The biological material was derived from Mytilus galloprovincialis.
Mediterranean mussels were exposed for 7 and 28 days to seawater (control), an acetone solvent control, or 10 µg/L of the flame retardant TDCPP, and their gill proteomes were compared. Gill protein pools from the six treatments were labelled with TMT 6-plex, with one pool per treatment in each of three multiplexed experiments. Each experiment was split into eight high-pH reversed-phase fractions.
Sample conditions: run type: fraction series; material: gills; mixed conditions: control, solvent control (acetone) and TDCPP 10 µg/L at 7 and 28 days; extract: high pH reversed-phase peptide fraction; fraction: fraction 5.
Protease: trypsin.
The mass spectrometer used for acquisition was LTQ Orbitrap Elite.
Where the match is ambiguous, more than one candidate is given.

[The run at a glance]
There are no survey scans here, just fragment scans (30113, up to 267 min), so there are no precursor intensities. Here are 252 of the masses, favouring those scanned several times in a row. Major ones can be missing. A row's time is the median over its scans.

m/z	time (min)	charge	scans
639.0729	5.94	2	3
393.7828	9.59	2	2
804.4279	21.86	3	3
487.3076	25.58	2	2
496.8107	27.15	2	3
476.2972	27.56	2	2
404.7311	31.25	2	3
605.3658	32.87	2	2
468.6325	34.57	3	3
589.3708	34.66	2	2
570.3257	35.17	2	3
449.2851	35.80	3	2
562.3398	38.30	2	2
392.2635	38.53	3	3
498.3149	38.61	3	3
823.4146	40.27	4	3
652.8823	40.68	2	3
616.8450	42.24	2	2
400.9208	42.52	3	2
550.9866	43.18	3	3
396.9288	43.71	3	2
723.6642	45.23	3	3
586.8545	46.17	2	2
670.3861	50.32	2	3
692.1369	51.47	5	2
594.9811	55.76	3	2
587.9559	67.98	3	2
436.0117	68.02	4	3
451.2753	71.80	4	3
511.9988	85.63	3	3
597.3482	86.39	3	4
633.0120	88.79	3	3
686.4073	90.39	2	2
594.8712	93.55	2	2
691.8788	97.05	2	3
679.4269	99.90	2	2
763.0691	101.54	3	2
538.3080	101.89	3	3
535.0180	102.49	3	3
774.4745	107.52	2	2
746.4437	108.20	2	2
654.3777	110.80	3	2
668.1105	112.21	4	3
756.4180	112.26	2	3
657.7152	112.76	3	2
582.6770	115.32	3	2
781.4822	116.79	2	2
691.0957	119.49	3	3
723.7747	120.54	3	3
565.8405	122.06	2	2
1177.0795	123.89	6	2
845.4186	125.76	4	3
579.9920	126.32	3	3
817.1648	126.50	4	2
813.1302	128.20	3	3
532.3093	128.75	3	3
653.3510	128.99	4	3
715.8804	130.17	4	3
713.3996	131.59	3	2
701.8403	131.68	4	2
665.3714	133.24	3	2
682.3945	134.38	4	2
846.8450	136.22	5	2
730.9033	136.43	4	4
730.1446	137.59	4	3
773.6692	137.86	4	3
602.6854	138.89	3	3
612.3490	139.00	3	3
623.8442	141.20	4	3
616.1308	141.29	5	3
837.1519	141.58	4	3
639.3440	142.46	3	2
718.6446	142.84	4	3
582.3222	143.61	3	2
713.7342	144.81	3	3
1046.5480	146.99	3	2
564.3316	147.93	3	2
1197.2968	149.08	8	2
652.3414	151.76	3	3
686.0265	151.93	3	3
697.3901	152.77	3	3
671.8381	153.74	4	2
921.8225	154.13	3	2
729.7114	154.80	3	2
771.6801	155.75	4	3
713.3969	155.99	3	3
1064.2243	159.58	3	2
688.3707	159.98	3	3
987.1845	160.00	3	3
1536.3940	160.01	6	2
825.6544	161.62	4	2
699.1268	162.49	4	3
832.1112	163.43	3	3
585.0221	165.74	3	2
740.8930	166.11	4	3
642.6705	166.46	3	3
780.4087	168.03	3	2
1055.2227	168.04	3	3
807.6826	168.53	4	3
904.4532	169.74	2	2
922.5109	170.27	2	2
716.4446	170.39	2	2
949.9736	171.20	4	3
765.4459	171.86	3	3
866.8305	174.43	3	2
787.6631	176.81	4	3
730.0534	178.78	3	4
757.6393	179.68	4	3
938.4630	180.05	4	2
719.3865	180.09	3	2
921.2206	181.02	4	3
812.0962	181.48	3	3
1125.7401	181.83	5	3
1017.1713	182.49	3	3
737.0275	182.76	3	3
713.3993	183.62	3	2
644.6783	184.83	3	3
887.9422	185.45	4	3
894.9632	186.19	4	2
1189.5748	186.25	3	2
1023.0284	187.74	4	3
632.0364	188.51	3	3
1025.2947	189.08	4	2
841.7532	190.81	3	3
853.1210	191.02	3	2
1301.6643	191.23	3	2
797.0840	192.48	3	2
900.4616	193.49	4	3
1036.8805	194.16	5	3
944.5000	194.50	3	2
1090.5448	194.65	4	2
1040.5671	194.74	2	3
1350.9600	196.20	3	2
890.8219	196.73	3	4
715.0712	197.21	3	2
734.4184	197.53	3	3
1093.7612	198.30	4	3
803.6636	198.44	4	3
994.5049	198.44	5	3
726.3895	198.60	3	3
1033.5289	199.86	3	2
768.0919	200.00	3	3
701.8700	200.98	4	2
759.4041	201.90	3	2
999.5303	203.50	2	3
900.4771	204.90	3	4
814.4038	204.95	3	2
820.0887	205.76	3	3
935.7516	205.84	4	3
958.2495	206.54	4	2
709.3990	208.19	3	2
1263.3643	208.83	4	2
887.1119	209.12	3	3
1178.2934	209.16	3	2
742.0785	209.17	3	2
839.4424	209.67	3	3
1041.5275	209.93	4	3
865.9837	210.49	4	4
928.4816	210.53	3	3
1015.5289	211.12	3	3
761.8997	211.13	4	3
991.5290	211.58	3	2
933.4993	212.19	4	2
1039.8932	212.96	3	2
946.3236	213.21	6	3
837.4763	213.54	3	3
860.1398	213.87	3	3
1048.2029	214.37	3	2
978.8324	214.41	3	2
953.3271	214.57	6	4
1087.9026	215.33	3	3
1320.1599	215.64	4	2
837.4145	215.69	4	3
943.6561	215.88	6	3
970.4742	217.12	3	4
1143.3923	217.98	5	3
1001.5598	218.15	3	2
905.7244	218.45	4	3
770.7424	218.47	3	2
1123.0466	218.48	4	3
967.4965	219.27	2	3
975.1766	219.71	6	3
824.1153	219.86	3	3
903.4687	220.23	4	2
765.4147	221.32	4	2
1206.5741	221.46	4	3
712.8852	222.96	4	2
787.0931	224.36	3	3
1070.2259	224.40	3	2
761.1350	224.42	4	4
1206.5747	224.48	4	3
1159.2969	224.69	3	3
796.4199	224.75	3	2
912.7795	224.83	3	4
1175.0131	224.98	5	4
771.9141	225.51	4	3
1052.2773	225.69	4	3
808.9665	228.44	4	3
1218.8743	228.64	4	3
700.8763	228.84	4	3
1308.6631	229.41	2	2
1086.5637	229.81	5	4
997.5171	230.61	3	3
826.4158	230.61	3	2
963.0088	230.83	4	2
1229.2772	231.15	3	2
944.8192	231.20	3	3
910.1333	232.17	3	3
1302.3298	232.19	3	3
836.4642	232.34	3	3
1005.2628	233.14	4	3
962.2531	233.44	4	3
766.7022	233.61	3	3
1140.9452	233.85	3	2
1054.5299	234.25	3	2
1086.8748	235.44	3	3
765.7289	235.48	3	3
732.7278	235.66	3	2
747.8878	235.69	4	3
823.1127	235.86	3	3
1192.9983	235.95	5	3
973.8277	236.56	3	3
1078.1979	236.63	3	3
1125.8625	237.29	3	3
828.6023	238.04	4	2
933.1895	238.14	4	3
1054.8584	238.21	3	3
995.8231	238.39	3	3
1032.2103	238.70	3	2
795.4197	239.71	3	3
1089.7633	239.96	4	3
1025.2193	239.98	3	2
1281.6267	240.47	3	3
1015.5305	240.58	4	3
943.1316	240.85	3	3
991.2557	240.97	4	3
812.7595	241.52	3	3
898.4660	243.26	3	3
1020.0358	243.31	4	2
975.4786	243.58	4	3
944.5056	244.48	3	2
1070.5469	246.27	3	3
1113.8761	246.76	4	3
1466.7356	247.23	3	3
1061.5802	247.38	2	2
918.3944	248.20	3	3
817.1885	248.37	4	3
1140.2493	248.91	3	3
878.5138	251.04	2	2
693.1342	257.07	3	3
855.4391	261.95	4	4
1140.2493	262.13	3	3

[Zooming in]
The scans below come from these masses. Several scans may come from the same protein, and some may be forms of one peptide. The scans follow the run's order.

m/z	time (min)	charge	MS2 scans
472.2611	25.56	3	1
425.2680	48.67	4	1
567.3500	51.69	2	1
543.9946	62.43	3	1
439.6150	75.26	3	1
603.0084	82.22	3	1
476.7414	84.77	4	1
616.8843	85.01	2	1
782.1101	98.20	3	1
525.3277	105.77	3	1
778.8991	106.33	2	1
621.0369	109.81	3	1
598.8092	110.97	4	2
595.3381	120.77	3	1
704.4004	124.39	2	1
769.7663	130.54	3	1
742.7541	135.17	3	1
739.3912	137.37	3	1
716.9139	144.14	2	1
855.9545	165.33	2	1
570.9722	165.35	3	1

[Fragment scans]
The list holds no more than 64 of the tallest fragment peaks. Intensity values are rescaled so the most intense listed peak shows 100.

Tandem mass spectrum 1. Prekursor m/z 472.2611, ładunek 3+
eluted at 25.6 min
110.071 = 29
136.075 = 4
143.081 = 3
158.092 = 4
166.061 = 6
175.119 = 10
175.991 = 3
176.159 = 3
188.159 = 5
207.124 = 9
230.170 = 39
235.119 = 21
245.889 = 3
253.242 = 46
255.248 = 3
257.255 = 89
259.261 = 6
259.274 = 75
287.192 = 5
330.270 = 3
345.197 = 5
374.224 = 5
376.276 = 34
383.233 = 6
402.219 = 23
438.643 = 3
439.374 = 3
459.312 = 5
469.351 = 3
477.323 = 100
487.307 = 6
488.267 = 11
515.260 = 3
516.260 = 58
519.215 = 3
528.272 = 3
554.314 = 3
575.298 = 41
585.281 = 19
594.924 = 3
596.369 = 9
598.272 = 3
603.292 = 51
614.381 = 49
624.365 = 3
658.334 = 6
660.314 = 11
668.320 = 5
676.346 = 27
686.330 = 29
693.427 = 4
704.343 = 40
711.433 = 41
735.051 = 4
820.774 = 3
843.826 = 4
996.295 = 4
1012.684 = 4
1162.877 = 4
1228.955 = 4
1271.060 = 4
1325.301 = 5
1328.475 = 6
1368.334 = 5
Assignments:
y1 +K(tmt) 376.276
y2 +T 477.323
y3 +H 614.381
y4 +P 711.433
b1 +(tmt)-D 345.197
b2 +G 402.219
b3 +N 516.260
b4 +S 603.292
b5 +T 704.343
y2-H2O 459.312
y3-H2O 596.369
y4-H2O 693.427
b4-H2O 585.281
b5-H2O 686.330
a2 374.224
a3 488.267
a4 575.298
a5 676.346
PH-CO internal 207.124
PH internal 235.119
imm(H) 110.071
intact tag 230.170
Plausible peptides:
1. (tmt)-DGNSTPHTK(tmt) (prob. 99%)

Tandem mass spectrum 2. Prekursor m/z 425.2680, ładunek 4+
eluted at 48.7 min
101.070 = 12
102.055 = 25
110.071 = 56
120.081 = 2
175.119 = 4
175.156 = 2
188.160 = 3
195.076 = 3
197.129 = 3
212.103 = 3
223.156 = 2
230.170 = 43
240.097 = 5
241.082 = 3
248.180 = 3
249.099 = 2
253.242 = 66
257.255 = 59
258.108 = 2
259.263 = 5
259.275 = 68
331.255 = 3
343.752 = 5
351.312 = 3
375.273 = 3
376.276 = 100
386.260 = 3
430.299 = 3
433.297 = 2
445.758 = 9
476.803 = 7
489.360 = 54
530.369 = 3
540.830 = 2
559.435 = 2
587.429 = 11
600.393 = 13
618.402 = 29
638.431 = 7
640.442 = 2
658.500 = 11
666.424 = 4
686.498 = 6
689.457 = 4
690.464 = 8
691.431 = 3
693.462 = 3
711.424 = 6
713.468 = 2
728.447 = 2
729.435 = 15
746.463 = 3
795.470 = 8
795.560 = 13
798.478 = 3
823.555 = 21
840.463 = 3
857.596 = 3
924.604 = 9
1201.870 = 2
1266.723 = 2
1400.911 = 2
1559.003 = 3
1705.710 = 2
Assignments:
y1 +K(tmt) 376.276
y2 +L 489.360
y3 +E 618.402
y4 +Q 746.463
b1 +(tmt)-K(tmt) 587.429
b2 +V 686.498
b2^2+ 343.752
b3 +H 823.555
b4^2+ +E 476.803
b5^2+ +Q 540.830
y3-H2O 600.393
y4-H2O 728.447
y4-NH3 729.435
a1 559.435
a2 658.500
a3 795.560
EQ-H2O internal 240.097
EQ internal 258.108
imm(Q) 101.070
imm(E) 102.055
imm(H) 110.071
intact tag 230.170
Plausible peptides:
1. (tmt)-K(tmt)VHEQELK(tmt) (prob. 99%)

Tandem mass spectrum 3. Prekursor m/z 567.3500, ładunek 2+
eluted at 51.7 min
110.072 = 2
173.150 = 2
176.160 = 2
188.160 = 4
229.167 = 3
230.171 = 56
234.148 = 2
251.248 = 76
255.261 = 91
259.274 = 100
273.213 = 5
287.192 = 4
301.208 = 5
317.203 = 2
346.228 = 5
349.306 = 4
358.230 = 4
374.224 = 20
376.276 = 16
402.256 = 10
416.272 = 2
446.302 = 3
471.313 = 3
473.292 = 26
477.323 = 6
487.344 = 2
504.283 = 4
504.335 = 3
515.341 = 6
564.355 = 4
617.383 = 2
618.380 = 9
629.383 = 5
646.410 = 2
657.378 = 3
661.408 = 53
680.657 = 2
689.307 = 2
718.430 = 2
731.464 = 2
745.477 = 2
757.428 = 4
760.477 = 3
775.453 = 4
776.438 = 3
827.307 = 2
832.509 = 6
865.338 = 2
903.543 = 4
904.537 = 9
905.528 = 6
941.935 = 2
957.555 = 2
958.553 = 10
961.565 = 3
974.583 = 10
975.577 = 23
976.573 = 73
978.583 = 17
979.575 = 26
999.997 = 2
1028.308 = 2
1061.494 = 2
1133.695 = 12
Assignments:
y1 +K(tmt) 376.276
y2 +T 477.323
y3 +S 564.355
y4 +P 661.408
y5 +V 760.477
b1 +(tmt)-G 287.192
b2 +S 374.224
b3 +V 473.292
b5 +PS 657.378
a2 346.228
a5 629.383
precursor 1133.695
intact tag 230.171
Plausible peptides:
1. (tmt)-GSVPSTK(tmt) (prob. 99%)

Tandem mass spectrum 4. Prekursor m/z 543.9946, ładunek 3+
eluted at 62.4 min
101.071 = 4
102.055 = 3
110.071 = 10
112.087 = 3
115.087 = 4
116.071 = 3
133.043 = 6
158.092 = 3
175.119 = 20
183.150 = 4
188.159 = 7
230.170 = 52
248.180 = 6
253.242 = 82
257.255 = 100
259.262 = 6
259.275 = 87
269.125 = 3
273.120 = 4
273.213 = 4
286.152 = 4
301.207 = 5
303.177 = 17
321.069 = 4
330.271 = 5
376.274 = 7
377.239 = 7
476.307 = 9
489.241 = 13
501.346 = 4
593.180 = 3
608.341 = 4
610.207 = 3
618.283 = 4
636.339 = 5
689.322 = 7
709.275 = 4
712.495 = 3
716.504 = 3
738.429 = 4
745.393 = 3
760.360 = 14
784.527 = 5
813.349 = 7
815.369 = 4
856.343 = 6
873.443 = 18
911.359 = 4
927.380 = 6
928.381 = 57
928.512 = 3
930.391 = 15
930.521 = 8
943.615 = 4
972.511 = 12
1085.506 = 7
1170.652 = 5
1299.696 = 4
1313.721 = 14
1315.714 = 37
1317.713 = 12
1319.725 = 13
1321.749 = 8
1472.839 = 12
Assignments:
y1 +R 175.119
y2 +Q 303.177
y4 +GE 489.241
y5 +E 618.283
y6 +A 689.322
y7 +A 760.360
y8 +L 873.443
y9 +V 972.511
b1 +(tmt)-A 301.207
y1-NH3 158.092
y2-NH3 286.152
a1 273.213
imm(Q) 101.071
imm(E) 102.055
imm(R-NH3) 112.087
intact tag 230.170
Plausible peptides:
1. (tmt)-AK(tmt)VLAAEGEQR (prob. 65%)
2. (tmt)-AK(tmt)VIAAEGEQR (prob. 35%)
Leucine and isoleucine cannot be told apart here.

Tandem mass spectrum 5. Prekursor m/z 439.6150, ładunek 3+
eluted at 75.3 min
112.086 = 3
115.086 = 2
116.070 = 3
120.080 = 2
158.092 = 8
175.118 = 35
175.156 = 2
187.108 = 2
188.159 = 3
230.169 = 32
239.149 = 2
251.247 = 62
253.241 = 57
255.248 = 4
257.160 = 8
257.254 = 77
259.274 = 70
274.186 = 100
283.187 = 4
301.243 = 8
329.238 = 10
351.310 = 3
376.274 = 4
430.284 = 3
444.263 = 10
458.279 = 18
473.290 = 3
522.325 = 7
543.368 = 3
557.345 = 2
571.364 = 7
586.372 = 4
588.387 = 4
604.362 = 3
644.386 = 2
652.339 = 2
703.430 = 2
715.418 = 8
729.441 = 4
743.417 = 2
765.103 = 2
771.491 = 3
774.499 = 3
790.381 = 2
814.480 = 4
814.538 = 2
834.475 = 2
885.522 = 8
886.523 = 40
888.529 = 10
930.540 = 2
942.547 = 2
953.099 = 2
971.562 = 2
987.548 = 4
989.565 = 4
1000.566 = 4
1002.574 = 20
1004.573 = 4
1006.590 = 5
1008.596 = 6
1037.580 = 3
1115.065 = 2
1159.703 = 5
Assignments:
y1 +R 175.118
y2 +V 274.186
y5^2+ +IK(tmt)D 430.284
b1 +(tmt)-V 329.238
b2 +E 458.279
b3 +I 571.364
b5^2+ +K(tmt)D 522.325
y1-NH3 158.092
y2-NH3 257.160
y4-NH3 729.441
y6-NH3 971.562
a1 301.243
a3 543.368
IK(tmt)D internal 586.372
EIK(tmt)D internal 715.418
imm(R-NH3) 112.086
intact tag 230.169
Plausible peptides:
1. (tmt)-VEIK(tmt)DVR (prob. 95%)

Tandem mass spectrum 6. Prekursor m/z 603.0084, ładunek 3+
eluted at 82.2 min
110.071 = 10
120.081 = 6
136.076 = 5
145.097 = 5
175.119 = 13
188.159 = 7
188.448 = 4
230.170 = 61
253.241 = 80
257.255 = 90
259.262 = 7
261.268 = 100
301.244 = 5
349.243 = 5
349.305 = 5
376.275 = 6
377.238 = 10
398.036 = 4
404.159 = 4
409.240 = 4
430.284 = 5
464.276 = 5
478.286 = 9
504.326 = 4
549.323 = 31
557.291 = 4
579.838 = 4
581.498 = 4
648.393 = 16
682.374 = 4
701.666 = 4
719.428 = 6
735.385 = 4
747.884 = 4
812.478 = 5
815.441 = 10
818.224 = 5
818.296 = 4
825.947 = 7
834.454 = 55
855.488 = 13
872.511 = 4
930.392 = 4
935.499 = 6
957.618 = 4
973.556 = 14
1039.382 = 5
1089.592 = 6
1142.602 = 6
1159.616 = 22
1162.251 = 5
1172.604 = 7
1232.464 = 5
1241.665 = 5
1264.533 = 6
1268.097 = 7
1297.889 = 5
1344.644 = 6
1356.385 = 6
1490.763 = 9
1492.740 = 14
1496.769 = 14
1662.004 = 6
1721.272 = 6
Assignments:
y1 +R 175.119
y5 872.511
y6 +T 973.556
y8 +AD 1159.616
b1 +(tmt)-F 377.238
b2 +T 478.286
b3 +A 549.323
b4 +V 648.393
b5 +A 719.428
b6 +D 834.454
b7 +T 935.499
y5-NH3 855.488
y8-NH3 1142.602
y9-NH3 1241.665
a1 349.243
imm(F) 120.081
intact tag 230.170
Plausible peptides:
1. (tmt)-FTAVADTPENK(tmt)R (prob. 99%)

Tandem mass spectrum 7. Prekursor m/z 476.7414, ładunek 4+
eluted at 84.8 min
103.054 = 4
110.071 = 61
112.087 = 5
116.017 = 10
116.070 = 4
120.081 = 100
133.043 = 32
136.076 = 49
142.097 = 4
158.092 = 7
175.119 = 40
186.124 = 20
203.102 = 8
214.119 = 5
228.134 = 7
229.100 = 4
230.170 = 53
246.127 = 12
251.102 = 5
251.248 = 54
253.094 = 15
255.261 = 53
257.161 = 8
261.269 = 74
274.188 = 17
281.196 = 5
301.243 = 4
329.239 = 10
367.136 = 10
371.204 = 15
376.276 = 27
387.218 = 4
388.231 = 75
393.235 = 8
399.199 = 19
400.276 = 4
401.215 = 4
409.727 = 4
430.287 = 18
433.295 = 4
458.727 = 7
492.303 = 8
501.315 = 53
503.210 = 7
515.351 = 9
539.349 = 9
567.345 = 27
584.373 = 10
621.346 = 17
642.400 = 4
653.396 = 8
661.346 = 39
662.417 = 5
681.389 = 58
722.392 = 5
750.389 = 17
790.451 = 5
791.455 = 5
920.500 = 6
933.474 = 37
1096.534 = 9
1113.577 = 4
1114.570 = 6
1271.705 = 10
Assignments:
y1 +R 175.119
y2 +V 274.188
y3 +N 388.231
y4 +I 501.315
y5 +C(cam) 661.346
b1 +(tmt)-V 329.239
b2 +T 430.287
b3 +H 567.345
b4 +N 681.389
b5^2+ +H 409.727
b6 +D 933.474
b7 +Y 1096.534
y1-NH3 158.092
y2-NH3 257.161
y3-NH3 371.204
b5-NH3^2+ 401.215
b6-NH3^2+ 458.727
a1 301.243
a3 539.349
a4 653.396
NV-CO internal 186.124
NV internal 214.119
IN internal 228.134
HD internal 253.094
NHD internal 367.136
imm(H) 110.071
imm(R-NH3) 112.087
imm(F) 120.081
imm(C(cam)) 133.043
imm(Y) 136.076
intact tag 230.170
Plausible peptides:
1. (tmt)-VTHNHDYFC(cam)INVR (prob. 99%)

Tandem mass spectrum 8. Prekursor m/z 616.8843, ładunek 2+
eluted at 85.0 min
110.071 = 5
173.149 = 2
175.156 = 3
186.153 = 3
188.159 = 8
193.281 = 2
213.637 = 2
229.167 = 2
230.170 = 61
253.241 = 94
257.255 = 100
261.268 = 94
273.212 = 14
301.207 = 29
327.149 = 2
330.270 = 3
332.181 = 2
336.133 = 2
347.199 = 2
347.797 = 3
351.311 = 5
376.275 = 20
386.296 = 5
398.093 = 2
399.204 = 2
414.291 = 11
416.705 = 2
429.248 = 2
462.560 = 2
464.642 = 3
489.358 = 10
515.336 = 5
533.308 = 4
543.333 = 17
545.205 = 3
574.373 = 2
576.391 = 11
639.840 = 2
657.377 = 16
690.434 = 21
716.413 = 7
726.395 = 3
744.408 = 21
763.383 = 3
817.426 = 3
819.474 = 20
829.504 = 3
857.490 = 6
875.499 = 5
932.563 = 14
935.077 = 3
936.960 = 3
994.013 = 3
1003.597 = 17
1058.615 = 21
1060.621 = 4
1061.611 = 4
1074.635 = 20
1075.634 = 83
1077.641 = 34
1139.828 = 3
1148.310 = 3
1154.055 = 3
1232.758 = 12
Assignments:
y1 +K(tmt) 376.275
y2 +L 489.358
y3 +S 576.391
y4 +N 690.434
y5 +E 819.474
y6 +I 932.563
b1 +(tmt)-A 301.207
b2 +I 414.291
b3 +E 543.333
b4 +N 657.377
b5 +S 744.408
b6 +L 857.490
b5-H2O 726.395
a1 273.212
a2 386.296
a3 515.336
a5 716.413
precursor 1232.758
intact tag 230.170
Plausible peptides:
1. (tmt)-AIENSLK(tmt) (prob. 99%)

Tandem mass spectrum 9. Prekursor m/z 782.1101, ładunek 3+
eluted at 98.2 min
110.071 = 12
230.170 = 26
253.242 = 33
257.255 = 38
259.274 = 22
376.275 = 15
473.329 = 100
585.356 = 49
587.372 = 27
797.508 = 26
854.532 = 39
Assignments:
y1 +K(tmt) 376.275
y2 +P 473.329
y3 +N 587.372
y5 +PI 797.508
y6 +G 854.532
b3 +(tmt)-NIQ 585.356
imm(H) 110.071
intact tag 230.170
Plausible peptides:
1. (tmt)-NIQHENLAQNVGPINPK(tmt) (prob. 90%)

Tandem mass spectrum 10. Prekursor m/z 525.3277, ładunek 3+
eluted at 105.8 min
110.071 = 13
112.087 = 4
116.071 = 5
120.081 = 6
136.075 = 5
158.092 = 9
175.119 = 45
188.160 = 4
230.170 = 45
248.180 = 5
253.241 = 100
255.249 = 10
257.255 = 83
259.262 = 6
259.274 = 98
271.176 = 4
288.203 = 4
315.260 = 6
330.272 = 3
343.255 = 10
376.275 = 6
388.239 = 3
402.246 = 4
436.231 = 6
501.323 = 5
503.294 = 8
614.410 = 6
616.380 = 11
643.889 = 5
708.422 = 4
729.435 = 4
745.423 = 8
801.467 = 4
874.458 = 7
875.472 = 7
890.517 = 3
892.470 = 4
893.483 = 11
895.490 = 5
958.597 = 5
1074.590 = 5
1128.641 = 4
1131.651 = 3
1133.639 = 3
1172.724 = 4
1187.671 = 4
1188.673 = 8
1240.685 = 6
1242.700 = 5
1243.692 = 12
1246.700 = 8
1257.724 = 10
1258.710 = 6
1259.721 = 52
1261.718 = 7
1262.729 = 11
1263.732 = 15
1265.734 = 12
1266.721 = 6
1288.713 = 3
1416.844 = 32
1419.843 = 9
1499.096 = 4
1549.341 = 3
Assignments:
y1 +R 175.119
y2 +L 288.203
y3 +N 402.246
y4 +T 503.294
y5 +I 616.380
y6 +E 745.423
y7 +E 874.458
b1 +(tmt)-L 343.255
b4 +K(tmt)EE 958.597
b6 +IT 1172.724
b7^2+ +N 643.889
y1-NH3 158.092
y2-NH3 271.176
a1 315.260
imm(R-NH3) 112.087
intact tag 230.170
Plausible peptides:
1. (tmt)-LK(tmt)EEITNLR (prob. 99%)

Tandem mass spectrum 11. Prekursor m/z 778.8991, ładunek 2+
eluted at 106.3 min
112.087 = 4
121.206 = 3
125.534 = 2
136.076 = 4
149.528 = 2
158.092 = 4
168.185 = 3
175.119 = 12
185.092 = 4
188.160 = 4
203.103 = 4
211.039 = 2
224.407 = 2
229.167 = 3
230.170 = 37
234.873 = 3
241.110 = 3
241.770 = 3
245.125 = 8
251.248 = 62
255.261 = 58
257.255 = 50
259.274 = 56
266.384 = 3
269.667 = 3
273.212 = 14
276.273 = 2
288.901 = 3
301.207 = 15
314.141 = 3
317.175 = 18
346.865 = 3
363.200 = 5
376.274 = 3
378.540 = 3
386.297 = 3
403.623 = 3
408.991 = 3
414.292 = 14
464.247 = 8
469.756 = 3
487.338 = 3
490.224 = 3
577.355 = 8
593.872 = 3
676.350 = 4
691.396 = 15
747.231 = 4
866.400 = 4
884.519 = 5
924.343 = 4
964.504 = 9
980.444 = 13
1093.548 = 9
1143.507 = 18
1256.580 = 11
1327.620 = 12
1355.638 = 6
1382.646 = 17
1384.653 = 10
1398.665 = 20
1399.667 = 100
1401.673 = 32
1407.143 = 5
Assignments:
y1 +R 175.119
y3 +TS 363.200
y4 +T 464.247
y7 +SWE 866.400
y8 +N 980.444
y9 +Y 1143.507
y10 +I 1256.580
b1 +(tmt)-A 301.207
b2 +I 414.292
b3 +Y 577.355
b4 +N 691.396
b6 +SW 964.504
b7 +E 1093.548
y1-NH3 158.092
y2-NH3 245.125
a1 273.212
a2 386.297
imm(R-NH3) 112.087
imm(Y) 136.076
intact tag 230.170
Plausible peptides:
1. (tmt)-AIYNSWETTSR (prob. 99%)

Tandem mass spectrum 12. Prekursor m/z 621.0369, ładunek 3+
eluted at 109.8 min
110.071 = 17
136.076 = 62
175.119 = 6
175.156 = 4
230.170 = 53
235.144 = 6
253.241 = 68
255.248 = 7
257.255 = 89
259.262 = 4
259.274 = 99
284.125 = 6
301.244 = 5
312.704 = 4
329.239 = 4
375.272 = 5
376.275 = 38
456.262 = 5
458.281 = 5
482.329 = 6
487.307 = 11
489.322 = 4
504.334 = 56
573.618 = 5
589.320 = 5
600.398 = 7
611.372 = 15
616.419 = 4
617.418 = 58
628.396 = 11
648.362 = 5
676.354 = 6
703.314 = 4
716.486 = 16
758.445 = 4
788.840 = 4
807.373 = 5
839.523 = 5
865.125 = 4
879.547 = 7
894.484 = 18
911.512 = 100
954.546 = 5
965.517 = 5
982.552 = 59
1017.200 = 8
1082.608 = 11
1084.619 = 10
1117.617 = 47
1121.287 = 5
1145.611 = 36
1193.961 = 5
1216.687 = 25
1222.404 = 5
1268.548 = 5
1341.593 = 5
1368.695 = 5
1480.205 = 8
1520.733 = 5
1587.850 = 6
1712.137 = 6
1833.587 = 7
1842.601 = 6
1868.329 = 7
Assignments:
y1 +K(tmt) 376.275
y2 +Q 504.334
y3 +L 617.418
y4 +V 716.486
y5 +Y 879.547
b3 +(tmt)-RIE 628.396
b6 +PAD 911.512
b6^2+ 456.262
b7 +A 982.552
b8 +Y 1145.611
y2-NH3 487.307
y9-NH3 1216.687
b2-NH3 482.329
b3-NH3 611.372
b6-NH3 894.484
b7-NH3 965.517
a3 600.398
a8 1117.617
PAD internal 284.125
imm(Y) 136.076
intact tag 230.170
Plausible peptides:
1. (tmt)-RIEPADAYVLQK(tmt) (prob. 99%)

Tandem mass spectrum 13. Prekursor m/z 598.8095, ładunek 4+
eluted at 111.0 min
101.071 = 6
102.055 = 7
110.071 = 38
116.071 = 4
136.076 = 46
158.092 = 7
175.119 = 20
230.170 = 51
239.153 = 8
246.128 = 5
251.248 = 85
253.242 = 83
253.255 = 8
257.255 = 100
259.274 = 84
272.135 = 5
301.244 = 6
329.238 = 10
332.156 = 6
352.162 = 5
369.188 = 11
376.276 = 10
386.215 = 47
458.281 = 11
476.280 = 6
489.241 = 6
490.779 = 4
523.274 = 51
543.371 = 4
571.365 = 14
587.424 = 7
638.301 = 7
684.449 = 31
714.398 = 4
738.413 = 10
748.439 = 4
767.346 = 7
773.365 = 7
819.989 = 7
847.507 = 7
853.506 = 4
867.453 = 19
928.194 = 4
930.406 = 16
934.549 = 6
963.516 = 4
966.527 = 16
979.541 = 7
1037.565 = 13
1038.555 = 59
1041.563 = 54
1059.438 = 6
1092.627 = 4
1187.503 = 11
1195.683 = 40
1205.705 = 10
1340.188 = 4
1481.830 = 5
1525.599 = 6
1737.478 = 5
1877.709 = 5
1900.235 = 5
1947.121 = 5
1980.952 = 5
Assignments:
y1 +R 175.119
y3 +PN 386.215
y4 +H 523.274
y5 +D 638.301
y6 +E 767.346
y7 +Y 930.406
y8 +E 1059.438
y9 +Q 1187.503
b1 +(tmt)-K(tmt) 587.424
b4 +MTC(cam) 979.541
b5 +L 1092.627
b6 +L 1205.705
y1-NH3 158.092
y2-NH3 272.135
y3-NH3 369.188
imm(Q) 101.071
imm(E) 102.055
imm(H) 110.071
imm(Y) 136.076
intact tag 230.170
Plausible peptides:
1. (tmt)-K(tmt)MTC(cam)LLQEYEDHPNR (prob. 99%)

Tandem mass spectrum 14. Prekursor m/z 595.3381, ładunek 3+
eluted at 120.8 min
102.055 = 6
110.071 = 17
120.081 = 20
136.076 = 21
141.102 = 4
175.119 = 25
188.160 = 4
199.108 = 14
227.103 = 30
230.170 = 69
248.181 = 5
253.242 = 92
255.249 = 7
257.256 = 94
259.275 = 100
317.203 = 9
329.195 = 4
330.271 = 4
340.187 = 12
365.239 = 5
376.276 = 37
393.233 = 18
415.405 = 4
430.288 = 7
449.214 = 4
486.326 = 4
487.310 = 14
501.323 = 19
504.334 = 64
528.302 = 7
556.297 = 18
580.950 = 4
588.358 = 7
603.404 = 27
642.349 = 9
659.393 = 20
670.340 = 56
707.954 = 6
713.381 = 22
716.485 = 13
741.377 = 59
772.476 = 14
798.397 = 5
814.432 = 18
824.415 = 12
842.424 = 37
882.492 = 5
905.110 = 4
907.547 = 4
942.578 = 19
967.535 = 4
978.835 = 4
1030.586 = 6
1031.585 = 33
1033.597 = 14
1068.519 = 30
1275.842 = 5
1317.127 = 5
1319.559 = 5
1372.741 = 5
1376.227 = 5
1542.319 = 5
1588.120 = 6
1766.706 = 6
Assignments:
y1 +K(tmt) 376.276
y2 +Q 504.334
y3 +V 603.404
y4 +L 716.485
y6 +PE 942.578
b1 +(tmt)-Y 393.233
b2 +Y 556.297
b3 +N 670.340
b4 +A 741.377
b5 +T 842.424
b7 +PE 1068.519
y2-H2O 486.326
y2-NH3 487.310
b5-H2O 824.415
a1 365.239
a2 528.302
a3 642.349
a4 713.381
a5 814.432
PEL internal 340.187
imm(E) 102.055
imm(Y) 136.076
intact tag 230.170
Plausible peptides:
1. (tmt)-YYNATPELVQK(tmt) (prob. 99%)

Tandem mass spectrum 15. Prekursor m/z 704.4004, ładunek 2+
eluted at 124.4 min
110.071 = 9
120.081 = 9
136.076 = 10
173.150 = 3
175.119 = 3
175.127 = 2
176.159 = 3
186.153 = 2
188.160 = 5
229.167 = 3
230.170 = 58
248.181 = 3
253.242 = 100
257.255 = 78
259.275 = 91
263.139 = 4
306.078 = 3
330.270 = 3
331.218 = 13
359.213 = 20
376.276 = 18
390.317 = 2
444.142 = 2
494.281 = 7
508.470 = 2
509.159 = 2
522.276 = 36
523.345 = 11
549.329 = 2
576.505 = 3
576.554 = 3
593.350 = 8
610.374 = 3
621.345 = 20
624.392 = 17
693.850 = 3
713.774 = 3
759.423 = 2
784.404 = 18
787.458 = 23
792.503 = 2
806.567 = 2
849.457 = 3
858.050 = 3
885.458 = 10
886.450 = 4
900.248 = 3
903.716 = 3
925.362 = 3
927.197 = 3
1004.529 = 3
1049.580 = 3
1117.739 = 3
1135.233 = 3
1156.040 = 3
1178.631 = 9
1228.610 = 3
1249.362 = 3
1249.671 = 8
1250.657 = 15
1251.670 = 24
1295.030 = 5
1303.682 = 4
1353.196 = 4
Assignments:
y1 +K(tmt) 376.276
y2 +F 523.345
y3 +T 624.392
y4 +Y 787.458
y6 +YV 1049.580
b1 +(tmt)-E 359.213
b2 +Y 522.276
b3 +V 621.345
b4 +Y 784.404
b5 +T 885.458
a1 331.218
a2 494.281
a3 593.350
imm(F) 120.081
imm(Y) 136.076
intact tag 230.170
Plausible peptides:
1. (tmt)-EYVYTFK(tmt) (prob. 99%)

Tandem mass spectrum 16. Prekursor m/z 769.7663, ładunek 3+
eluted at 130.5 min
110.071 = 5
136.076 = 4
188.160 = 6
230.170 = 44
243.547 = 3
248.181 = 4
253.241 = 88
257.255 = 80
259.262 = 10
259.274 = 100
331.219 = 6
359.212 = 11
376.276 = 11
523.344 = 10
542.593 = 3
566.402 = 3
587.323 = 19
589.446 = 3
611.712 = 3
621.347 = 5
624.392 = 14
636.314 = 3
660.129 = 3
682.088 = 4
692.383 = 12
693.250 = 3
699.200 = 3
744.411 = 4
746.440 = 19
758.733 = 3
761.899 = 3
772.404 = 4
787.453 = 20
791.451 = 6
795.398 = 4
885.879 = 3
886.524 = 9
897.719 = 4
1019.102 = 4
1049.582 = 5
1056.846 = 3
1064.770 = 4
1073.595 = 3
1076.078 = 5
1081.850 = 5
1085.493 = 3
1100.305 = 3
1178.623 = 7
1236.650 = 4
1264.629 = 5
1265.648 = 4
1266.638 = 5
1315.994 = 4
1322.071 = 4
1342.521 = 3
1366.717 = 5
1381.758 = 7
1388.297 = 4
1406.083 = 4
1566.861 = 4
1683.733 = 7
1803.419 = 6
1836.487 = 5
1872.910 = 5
Relative to scan 15, this peptide measures about 899.49 Da heavier. Shared peaks include that scan's b1, y1, y2, y3, y4 and y6.
Assignments:
y1 +K(tmt) 376.276
y2 +F 523.344
y3 +T 624.392
y4 +Y 787.453
y5 +V 886.524
y6 +Y 1049.582
y7 +E 1178.623
b1 +(tmt)-E 359.212
b3 +LD 587.323
b5 +GQ 772.404
b7-NH3^2+ 621.347
a1 331.219
a5 744.411
imm(Y) 136.076
intact tag 230.170
Plausible peptides:
1. (tmt)-ELDGQK(tmt)EYVYTFK(tmt) (prob. 99%)

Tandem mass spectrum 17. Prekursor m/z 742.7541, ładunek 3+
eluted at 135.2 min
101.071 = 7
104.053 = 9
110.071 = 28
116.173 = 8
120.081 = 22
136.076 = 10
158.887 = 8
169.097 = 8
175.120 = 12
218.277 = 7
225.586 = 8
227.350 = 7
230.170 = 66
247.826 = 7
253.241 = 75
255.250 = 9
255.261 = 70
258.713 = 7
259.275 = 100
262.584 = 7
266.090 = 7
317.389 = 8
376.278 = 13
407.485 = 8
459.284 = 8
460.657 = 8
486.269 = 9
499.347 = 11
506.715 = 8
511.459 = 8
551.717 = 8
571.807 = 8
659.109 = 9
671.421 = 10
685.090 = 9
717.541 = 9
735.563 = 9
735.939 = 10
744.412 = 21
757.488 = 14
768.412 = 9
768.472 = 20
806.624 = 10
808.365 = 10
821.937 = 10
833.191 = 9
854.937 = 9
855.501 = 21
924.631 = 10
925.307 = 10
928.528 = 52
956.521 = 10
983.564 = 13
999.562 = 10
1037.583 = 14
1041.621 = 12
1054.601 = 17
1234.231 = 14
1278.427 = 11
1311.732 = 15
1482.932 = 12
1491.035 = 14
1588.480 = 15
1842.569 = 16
Assignments:
y1 +R 175.120
y7 768.472
y8 +S 855.501
y9 +Q 983.564
y10 +A 1054.601
b4 671.421
b7 +AAD 928.528
b8 +I 1041.621
y10-NH3 1037.583
imm(Q) 101.071
imm(M) 104.053
intact tag 230.170
Plausible peptides:
1. ALK(tmt)EAADIMAQSPAAIQLR (prob. 90%)

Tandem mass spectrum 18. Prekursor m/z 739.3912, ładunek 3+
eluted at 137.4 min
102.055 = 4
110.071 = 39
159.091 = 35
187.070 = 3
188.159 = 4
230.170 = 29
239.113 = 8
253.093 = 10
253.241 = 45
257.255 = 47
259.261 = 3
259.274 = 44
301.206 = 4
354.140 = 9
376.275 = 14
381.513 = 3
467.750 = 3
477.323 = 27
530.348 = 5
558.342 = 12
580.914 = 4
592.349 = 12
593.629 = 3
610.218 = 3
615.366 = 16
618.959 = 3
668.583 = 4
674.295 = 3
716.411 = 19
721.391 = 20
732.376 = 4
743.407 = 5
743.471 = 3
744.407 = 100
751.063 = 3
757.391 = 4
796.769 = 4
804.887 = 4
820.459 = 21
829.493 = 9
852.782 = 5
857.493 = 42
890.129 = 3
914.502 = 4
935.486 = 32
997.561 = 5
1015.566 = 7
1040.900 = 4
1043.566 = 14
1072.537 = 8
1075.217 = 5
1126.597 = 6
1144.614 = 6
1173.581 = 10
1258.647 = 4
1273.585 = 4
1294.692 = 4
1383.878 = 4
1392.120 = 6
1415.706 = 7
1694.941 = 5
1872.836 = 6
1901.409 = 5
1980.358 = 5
Assignments:
y1 +K(tmt) 376.275
y2 +T 477.323
y3 +D 592.349
y4 +E 721.391
y5 +V 820.459
y6 +D 935.486
y7 +H 1072.537
y8 +T 1173.581
b1 +(tmt)-A 301.206
b4 +SGL 558.342
b5 +G 615.366
b6 +E 744.407
b7 +I 857.493
b8 +W 1043.566
b9 +T 1144.614
b9-H2O 1126.597
a4 530.348
a6 716.411
a7 829.493
GE internal 187.070
TH internal 239.113
HD internal 253.093
THD internal 354.140
imm(E) 102.055
imm(H) 110.071
imm(W) 159.091
intact tag 230.170
Plausible peptides:
1. (tmt)-ASGLGEIWTHDVEDTK(tmt) (prob. 99%)

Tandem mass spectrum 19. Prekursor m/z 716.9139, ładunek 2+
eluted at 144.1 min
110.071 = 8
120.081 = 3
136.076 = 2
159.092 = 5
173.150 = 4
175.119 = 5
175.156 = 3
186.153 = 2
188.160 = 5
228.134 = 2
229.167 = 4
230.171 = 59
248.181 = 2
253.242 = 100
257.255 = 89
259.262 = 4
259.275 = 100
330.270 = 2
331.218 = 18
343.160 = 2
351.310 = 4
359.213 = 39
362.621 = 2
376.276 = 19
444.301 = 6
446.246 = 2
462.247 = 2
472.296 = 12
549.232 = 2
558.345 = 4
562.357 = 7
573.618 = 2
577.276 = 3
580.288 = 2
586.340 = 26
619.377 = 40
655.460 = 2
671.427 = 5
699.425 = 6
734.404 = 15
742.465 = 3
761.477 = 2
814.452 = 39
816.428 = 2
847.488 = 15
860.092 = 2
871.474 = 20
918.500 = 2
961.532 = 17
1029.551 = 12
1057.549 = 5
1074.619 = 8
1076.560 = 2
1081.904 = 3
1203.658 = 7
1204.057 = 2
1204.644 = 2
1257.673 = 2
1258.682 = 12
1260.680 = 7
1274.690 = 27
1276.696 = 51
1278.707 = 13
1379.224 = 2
Assignments:
y1 +K(tmt) 376.276
y2 +W 562.357
y3 +G 619.377
y4 +D 734.404
y5 +L 847.488
y6 +N 961.532
y7 +I 1074.619
b1 +(tmt)-E 359.213
b2 +I 472.296
b3 +N 586.340
b4 +L 699.425
b5 +D 814.452
b6 +G 871.474
b7 +W 1057.549
a1 331.218
a2 444.301
a3 558.345
a4 671.427
a7 1029.551
NLD internal 343.160
imm(W) 159.092
intact tag 230.171
Plausible peptides:
1. (tmt)-EINLDGWK(tmt) (prob. 99%)

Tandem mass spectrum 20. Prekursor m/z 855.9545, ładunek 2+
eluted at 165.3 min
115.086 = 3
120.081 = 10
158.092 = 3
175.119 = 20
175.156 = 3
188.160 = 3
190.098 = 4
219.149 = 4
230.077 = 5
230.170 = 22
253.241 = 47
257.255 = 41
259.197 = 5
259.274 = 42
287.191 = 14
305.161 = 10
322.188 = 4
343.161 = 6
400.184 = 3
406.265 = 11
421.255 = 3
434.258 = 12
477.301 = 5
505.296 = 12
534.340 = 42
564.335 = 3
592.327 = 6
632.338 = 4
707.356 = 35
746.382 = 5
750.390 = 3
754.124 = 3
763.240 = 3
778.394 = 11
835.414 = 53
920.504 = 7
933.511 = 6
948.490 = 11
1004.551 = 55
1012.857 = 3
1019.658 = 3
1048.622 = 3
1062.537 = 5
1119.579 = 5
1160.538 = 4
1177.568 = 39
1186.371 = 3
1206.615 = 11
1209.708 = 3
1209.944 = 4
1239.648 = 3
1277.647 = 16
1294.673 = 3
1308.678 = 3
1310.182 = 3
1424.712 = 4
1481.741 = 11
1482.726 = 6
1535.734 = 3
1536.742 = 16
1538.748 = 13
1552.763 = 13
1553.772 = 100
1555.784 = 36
Assignments:
y1 +R 175.119
y2 +F 322.188
y3 +V 421.255
y4 +L 534.340
y8 933.511
y9 +A 1004.551
y10 +D 1119.579
y11 +S 1206.615
y12 +A 1277.647
y13 +F 1424.712
b1 +(tmt)-G 287.191
b2 +F 434.258
b3 +A 505.296
b4 +S 592.327
b5 +D 707.356
b6 +A 778.394
b7 +G 835.414
b8 +I 948.490
b9 +N 1062.537
b10 +D 1177.568
y1-NH3 158.092
y2-NH3 305.161
y5-NH3 632.338
y6-NH3 746.382
b10-NH3 1160.538
a1 259.197
a2 406.265
a3 477.301
a4 564.335
a8 920.504
ND internal 230.077
IND internal 343.161
GIND internal 400.184
imm(F) 120.081
intact tag 230.170
Plausible peptides:
1. (tmt)-GFASDAGINDLVFR (prob. 99%)

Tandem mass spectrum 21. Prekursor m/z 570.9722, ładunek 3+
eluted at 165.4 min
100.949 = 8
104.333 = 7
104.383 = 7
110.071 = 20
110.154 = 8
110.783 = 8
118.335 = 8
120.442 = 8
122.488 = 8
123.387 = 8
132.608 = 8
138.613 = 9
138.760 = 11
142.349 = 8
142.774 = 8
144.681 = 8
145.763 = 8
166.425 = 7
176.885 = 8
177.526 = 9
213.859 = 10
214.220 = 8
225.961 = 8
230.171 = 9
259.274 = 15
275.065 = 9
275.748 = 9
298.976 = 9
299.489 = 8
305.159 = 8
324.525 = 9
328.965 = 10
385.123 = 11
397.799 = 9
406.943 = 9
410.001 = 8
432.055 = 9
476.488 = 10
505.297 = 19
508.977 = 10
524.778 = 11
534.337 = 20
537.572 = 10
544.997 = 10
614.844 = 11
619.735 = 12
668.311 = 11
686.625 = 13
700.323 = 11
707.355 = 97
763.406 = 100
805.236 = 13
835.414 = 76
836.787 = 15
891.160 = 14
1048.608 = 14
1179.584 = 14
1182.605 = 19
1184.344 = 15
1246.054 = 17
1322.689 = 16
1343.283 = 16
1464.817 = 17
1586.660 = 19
Same neutral mass as scan 20, at another charge and at about the same time. Recurring here: that scan's b3, b5, b7 and y4.
Assignments:
y4 534.337
y6 +ND 763.406
b3 +(tmt)-GFA 505.297
b5 +SD 707.355
b7 +AG 835.414
y2-NH3 305.159
intact tag 230.171
Plausible peptides:
1. (tmt)-GFASDAGINDLVFR (prob. 90%)

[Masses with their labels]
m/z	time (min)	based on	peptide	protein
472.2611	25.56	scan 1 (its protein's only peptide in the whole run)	(tmt)-DGNSTPHTK(tmt)	VWFC domain-containing protein (A0A8B6EZH8) (rests on one peptide)
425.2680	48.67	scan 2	(tmt)-K(tmt)VHEQELK(tmt)	Uncharacterized protein (A0A8B6BJB1)
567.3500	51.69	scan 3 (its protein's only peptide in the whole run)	(tmt)-GSVPSTK(tmt)	5'-(N(7)-methylguanosine 5'-triphospho)-[mRNA] hydrolase (A0A126Q9D1) (rests on one peptide)
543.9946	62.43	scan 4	(tmt)-AK(tmt)VLAAEGEQR (I or L uncertain)	Band 7 domain-containing protein (A0A8B6CWV3)
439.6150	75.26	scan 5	(tmt)-VEIK(tmt)DVR	Band 7 domain-containing protein (A0A8B6CWV3)
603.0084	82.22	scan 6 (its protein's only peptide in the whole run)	(tmt)-FTAVADTPENK(tmt)R	Uncharacterized protein (A0A8B6HN42) (rests on one peptide)
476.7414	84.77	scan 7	(tmt)-VTHNHDYFC(cam)INVR	Galectin 1 (A0A0C5Q4E5)
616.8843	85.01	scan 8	(tmt)-AIENSLK(tmt)	Multifunctional fusion protein (A0A8B6HF71)
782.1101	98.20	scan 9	(tmt)-NIQHENLAQNVGPINPK(tmt)	Golgi apparatus protein 1 (A0A8B6HJY5)
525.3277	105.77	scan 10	(tmt)-LK(tmt)EEITNLR	Uncharacterized protein (A0A8B6BJB1)
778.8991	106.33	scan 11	(tmt)-AIYNSWETTSR	Uncharacterized protein (A0A8B6CKW7)
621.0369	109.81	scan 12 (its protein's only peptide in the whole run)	(tmt)-RIEPADAYVLQK(tmt)	N-terminal methionine N(alpha)-acetyltransferase NatE (A0A8B6BVD3) (rests on one peptide)
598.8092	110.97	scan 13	(tmt)-K(tmt)MTC(cam)LLQEYEDHPNR	Golgi apparatus protein 1 (A0A8B6HJY5)
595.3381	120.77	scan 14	(tmt)-YYNATPELVQK(tmt)	Multifunctional fusion protein (A0A8B6HF71)
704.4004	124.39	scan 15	(tmt)-EYVYTFK(tmt)	Uncharacterized protein (A0A8B6BJB1)
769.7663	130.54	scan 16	(tmt)-ELDGQK(tmt)EYVYTFK(tmt)	Uncharacterized protein (A0A8B6BJB1)
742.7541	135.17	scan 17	ALK(tmt)EAADIMAQSPAAIQLR	Band 7 domain-containing protein (A0A8B6CWV3)
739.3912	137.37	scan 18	(tmt)-ASGLGEIWTHDVEDTK(tmt)	Uncharacterized protein (A0A8B6CKW7)
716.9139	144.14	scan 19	(tmt)-EINLDGWK(tmt)	Uncharacterized protein (A0A8B6BJB1)
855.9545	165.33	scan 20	(tmt)-GFASDAGINDLVFR	Uncharacterized protein (A0A8B6BJB1)
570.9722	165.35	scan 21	(tmt)-GFASDAGINDLVFR	Uncharacterized protein (A0A8B6BJB1)

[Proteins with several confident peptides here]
- Scans 2, 10, 15, 16, 19, 20 and 21: 6 peptides of Uncharacterized protein (MGAL_10B066059, A0A8B6BJB1). These scans cover residues 285-292, 414-422, 546-553, 557-569 and 585-598 of its 631 residues.
- Scans 4, 5 and 17: 3 peptides of Band 7 domain-containing protein (MGAL_10B022044, A0A8B6CWV3). These scans cover residues 177-183, 204-214 and 218-236 of its 267 residues.
- Scans 8 and 14: 2 peptides of Multifunctional fusion protein (MGAL_10B087432, A0A8B6HF71). These scans cover residues 100-117 of its 557 residues.
- Scans 9 and 13: 2 peptides of Golgi apparatus protein 1 (MGAL_10B091160, A0A8B6HJY5). These scans cover residues 37-53 and 1112-1126 of its 1202 residues.
- Scans 11 and 18: 2 peptides of Uncharacterized protein (MGAL_10B030467, A0A8B6CKW7). These scans cover residues 19-34 and 126-136 of its 157 residues.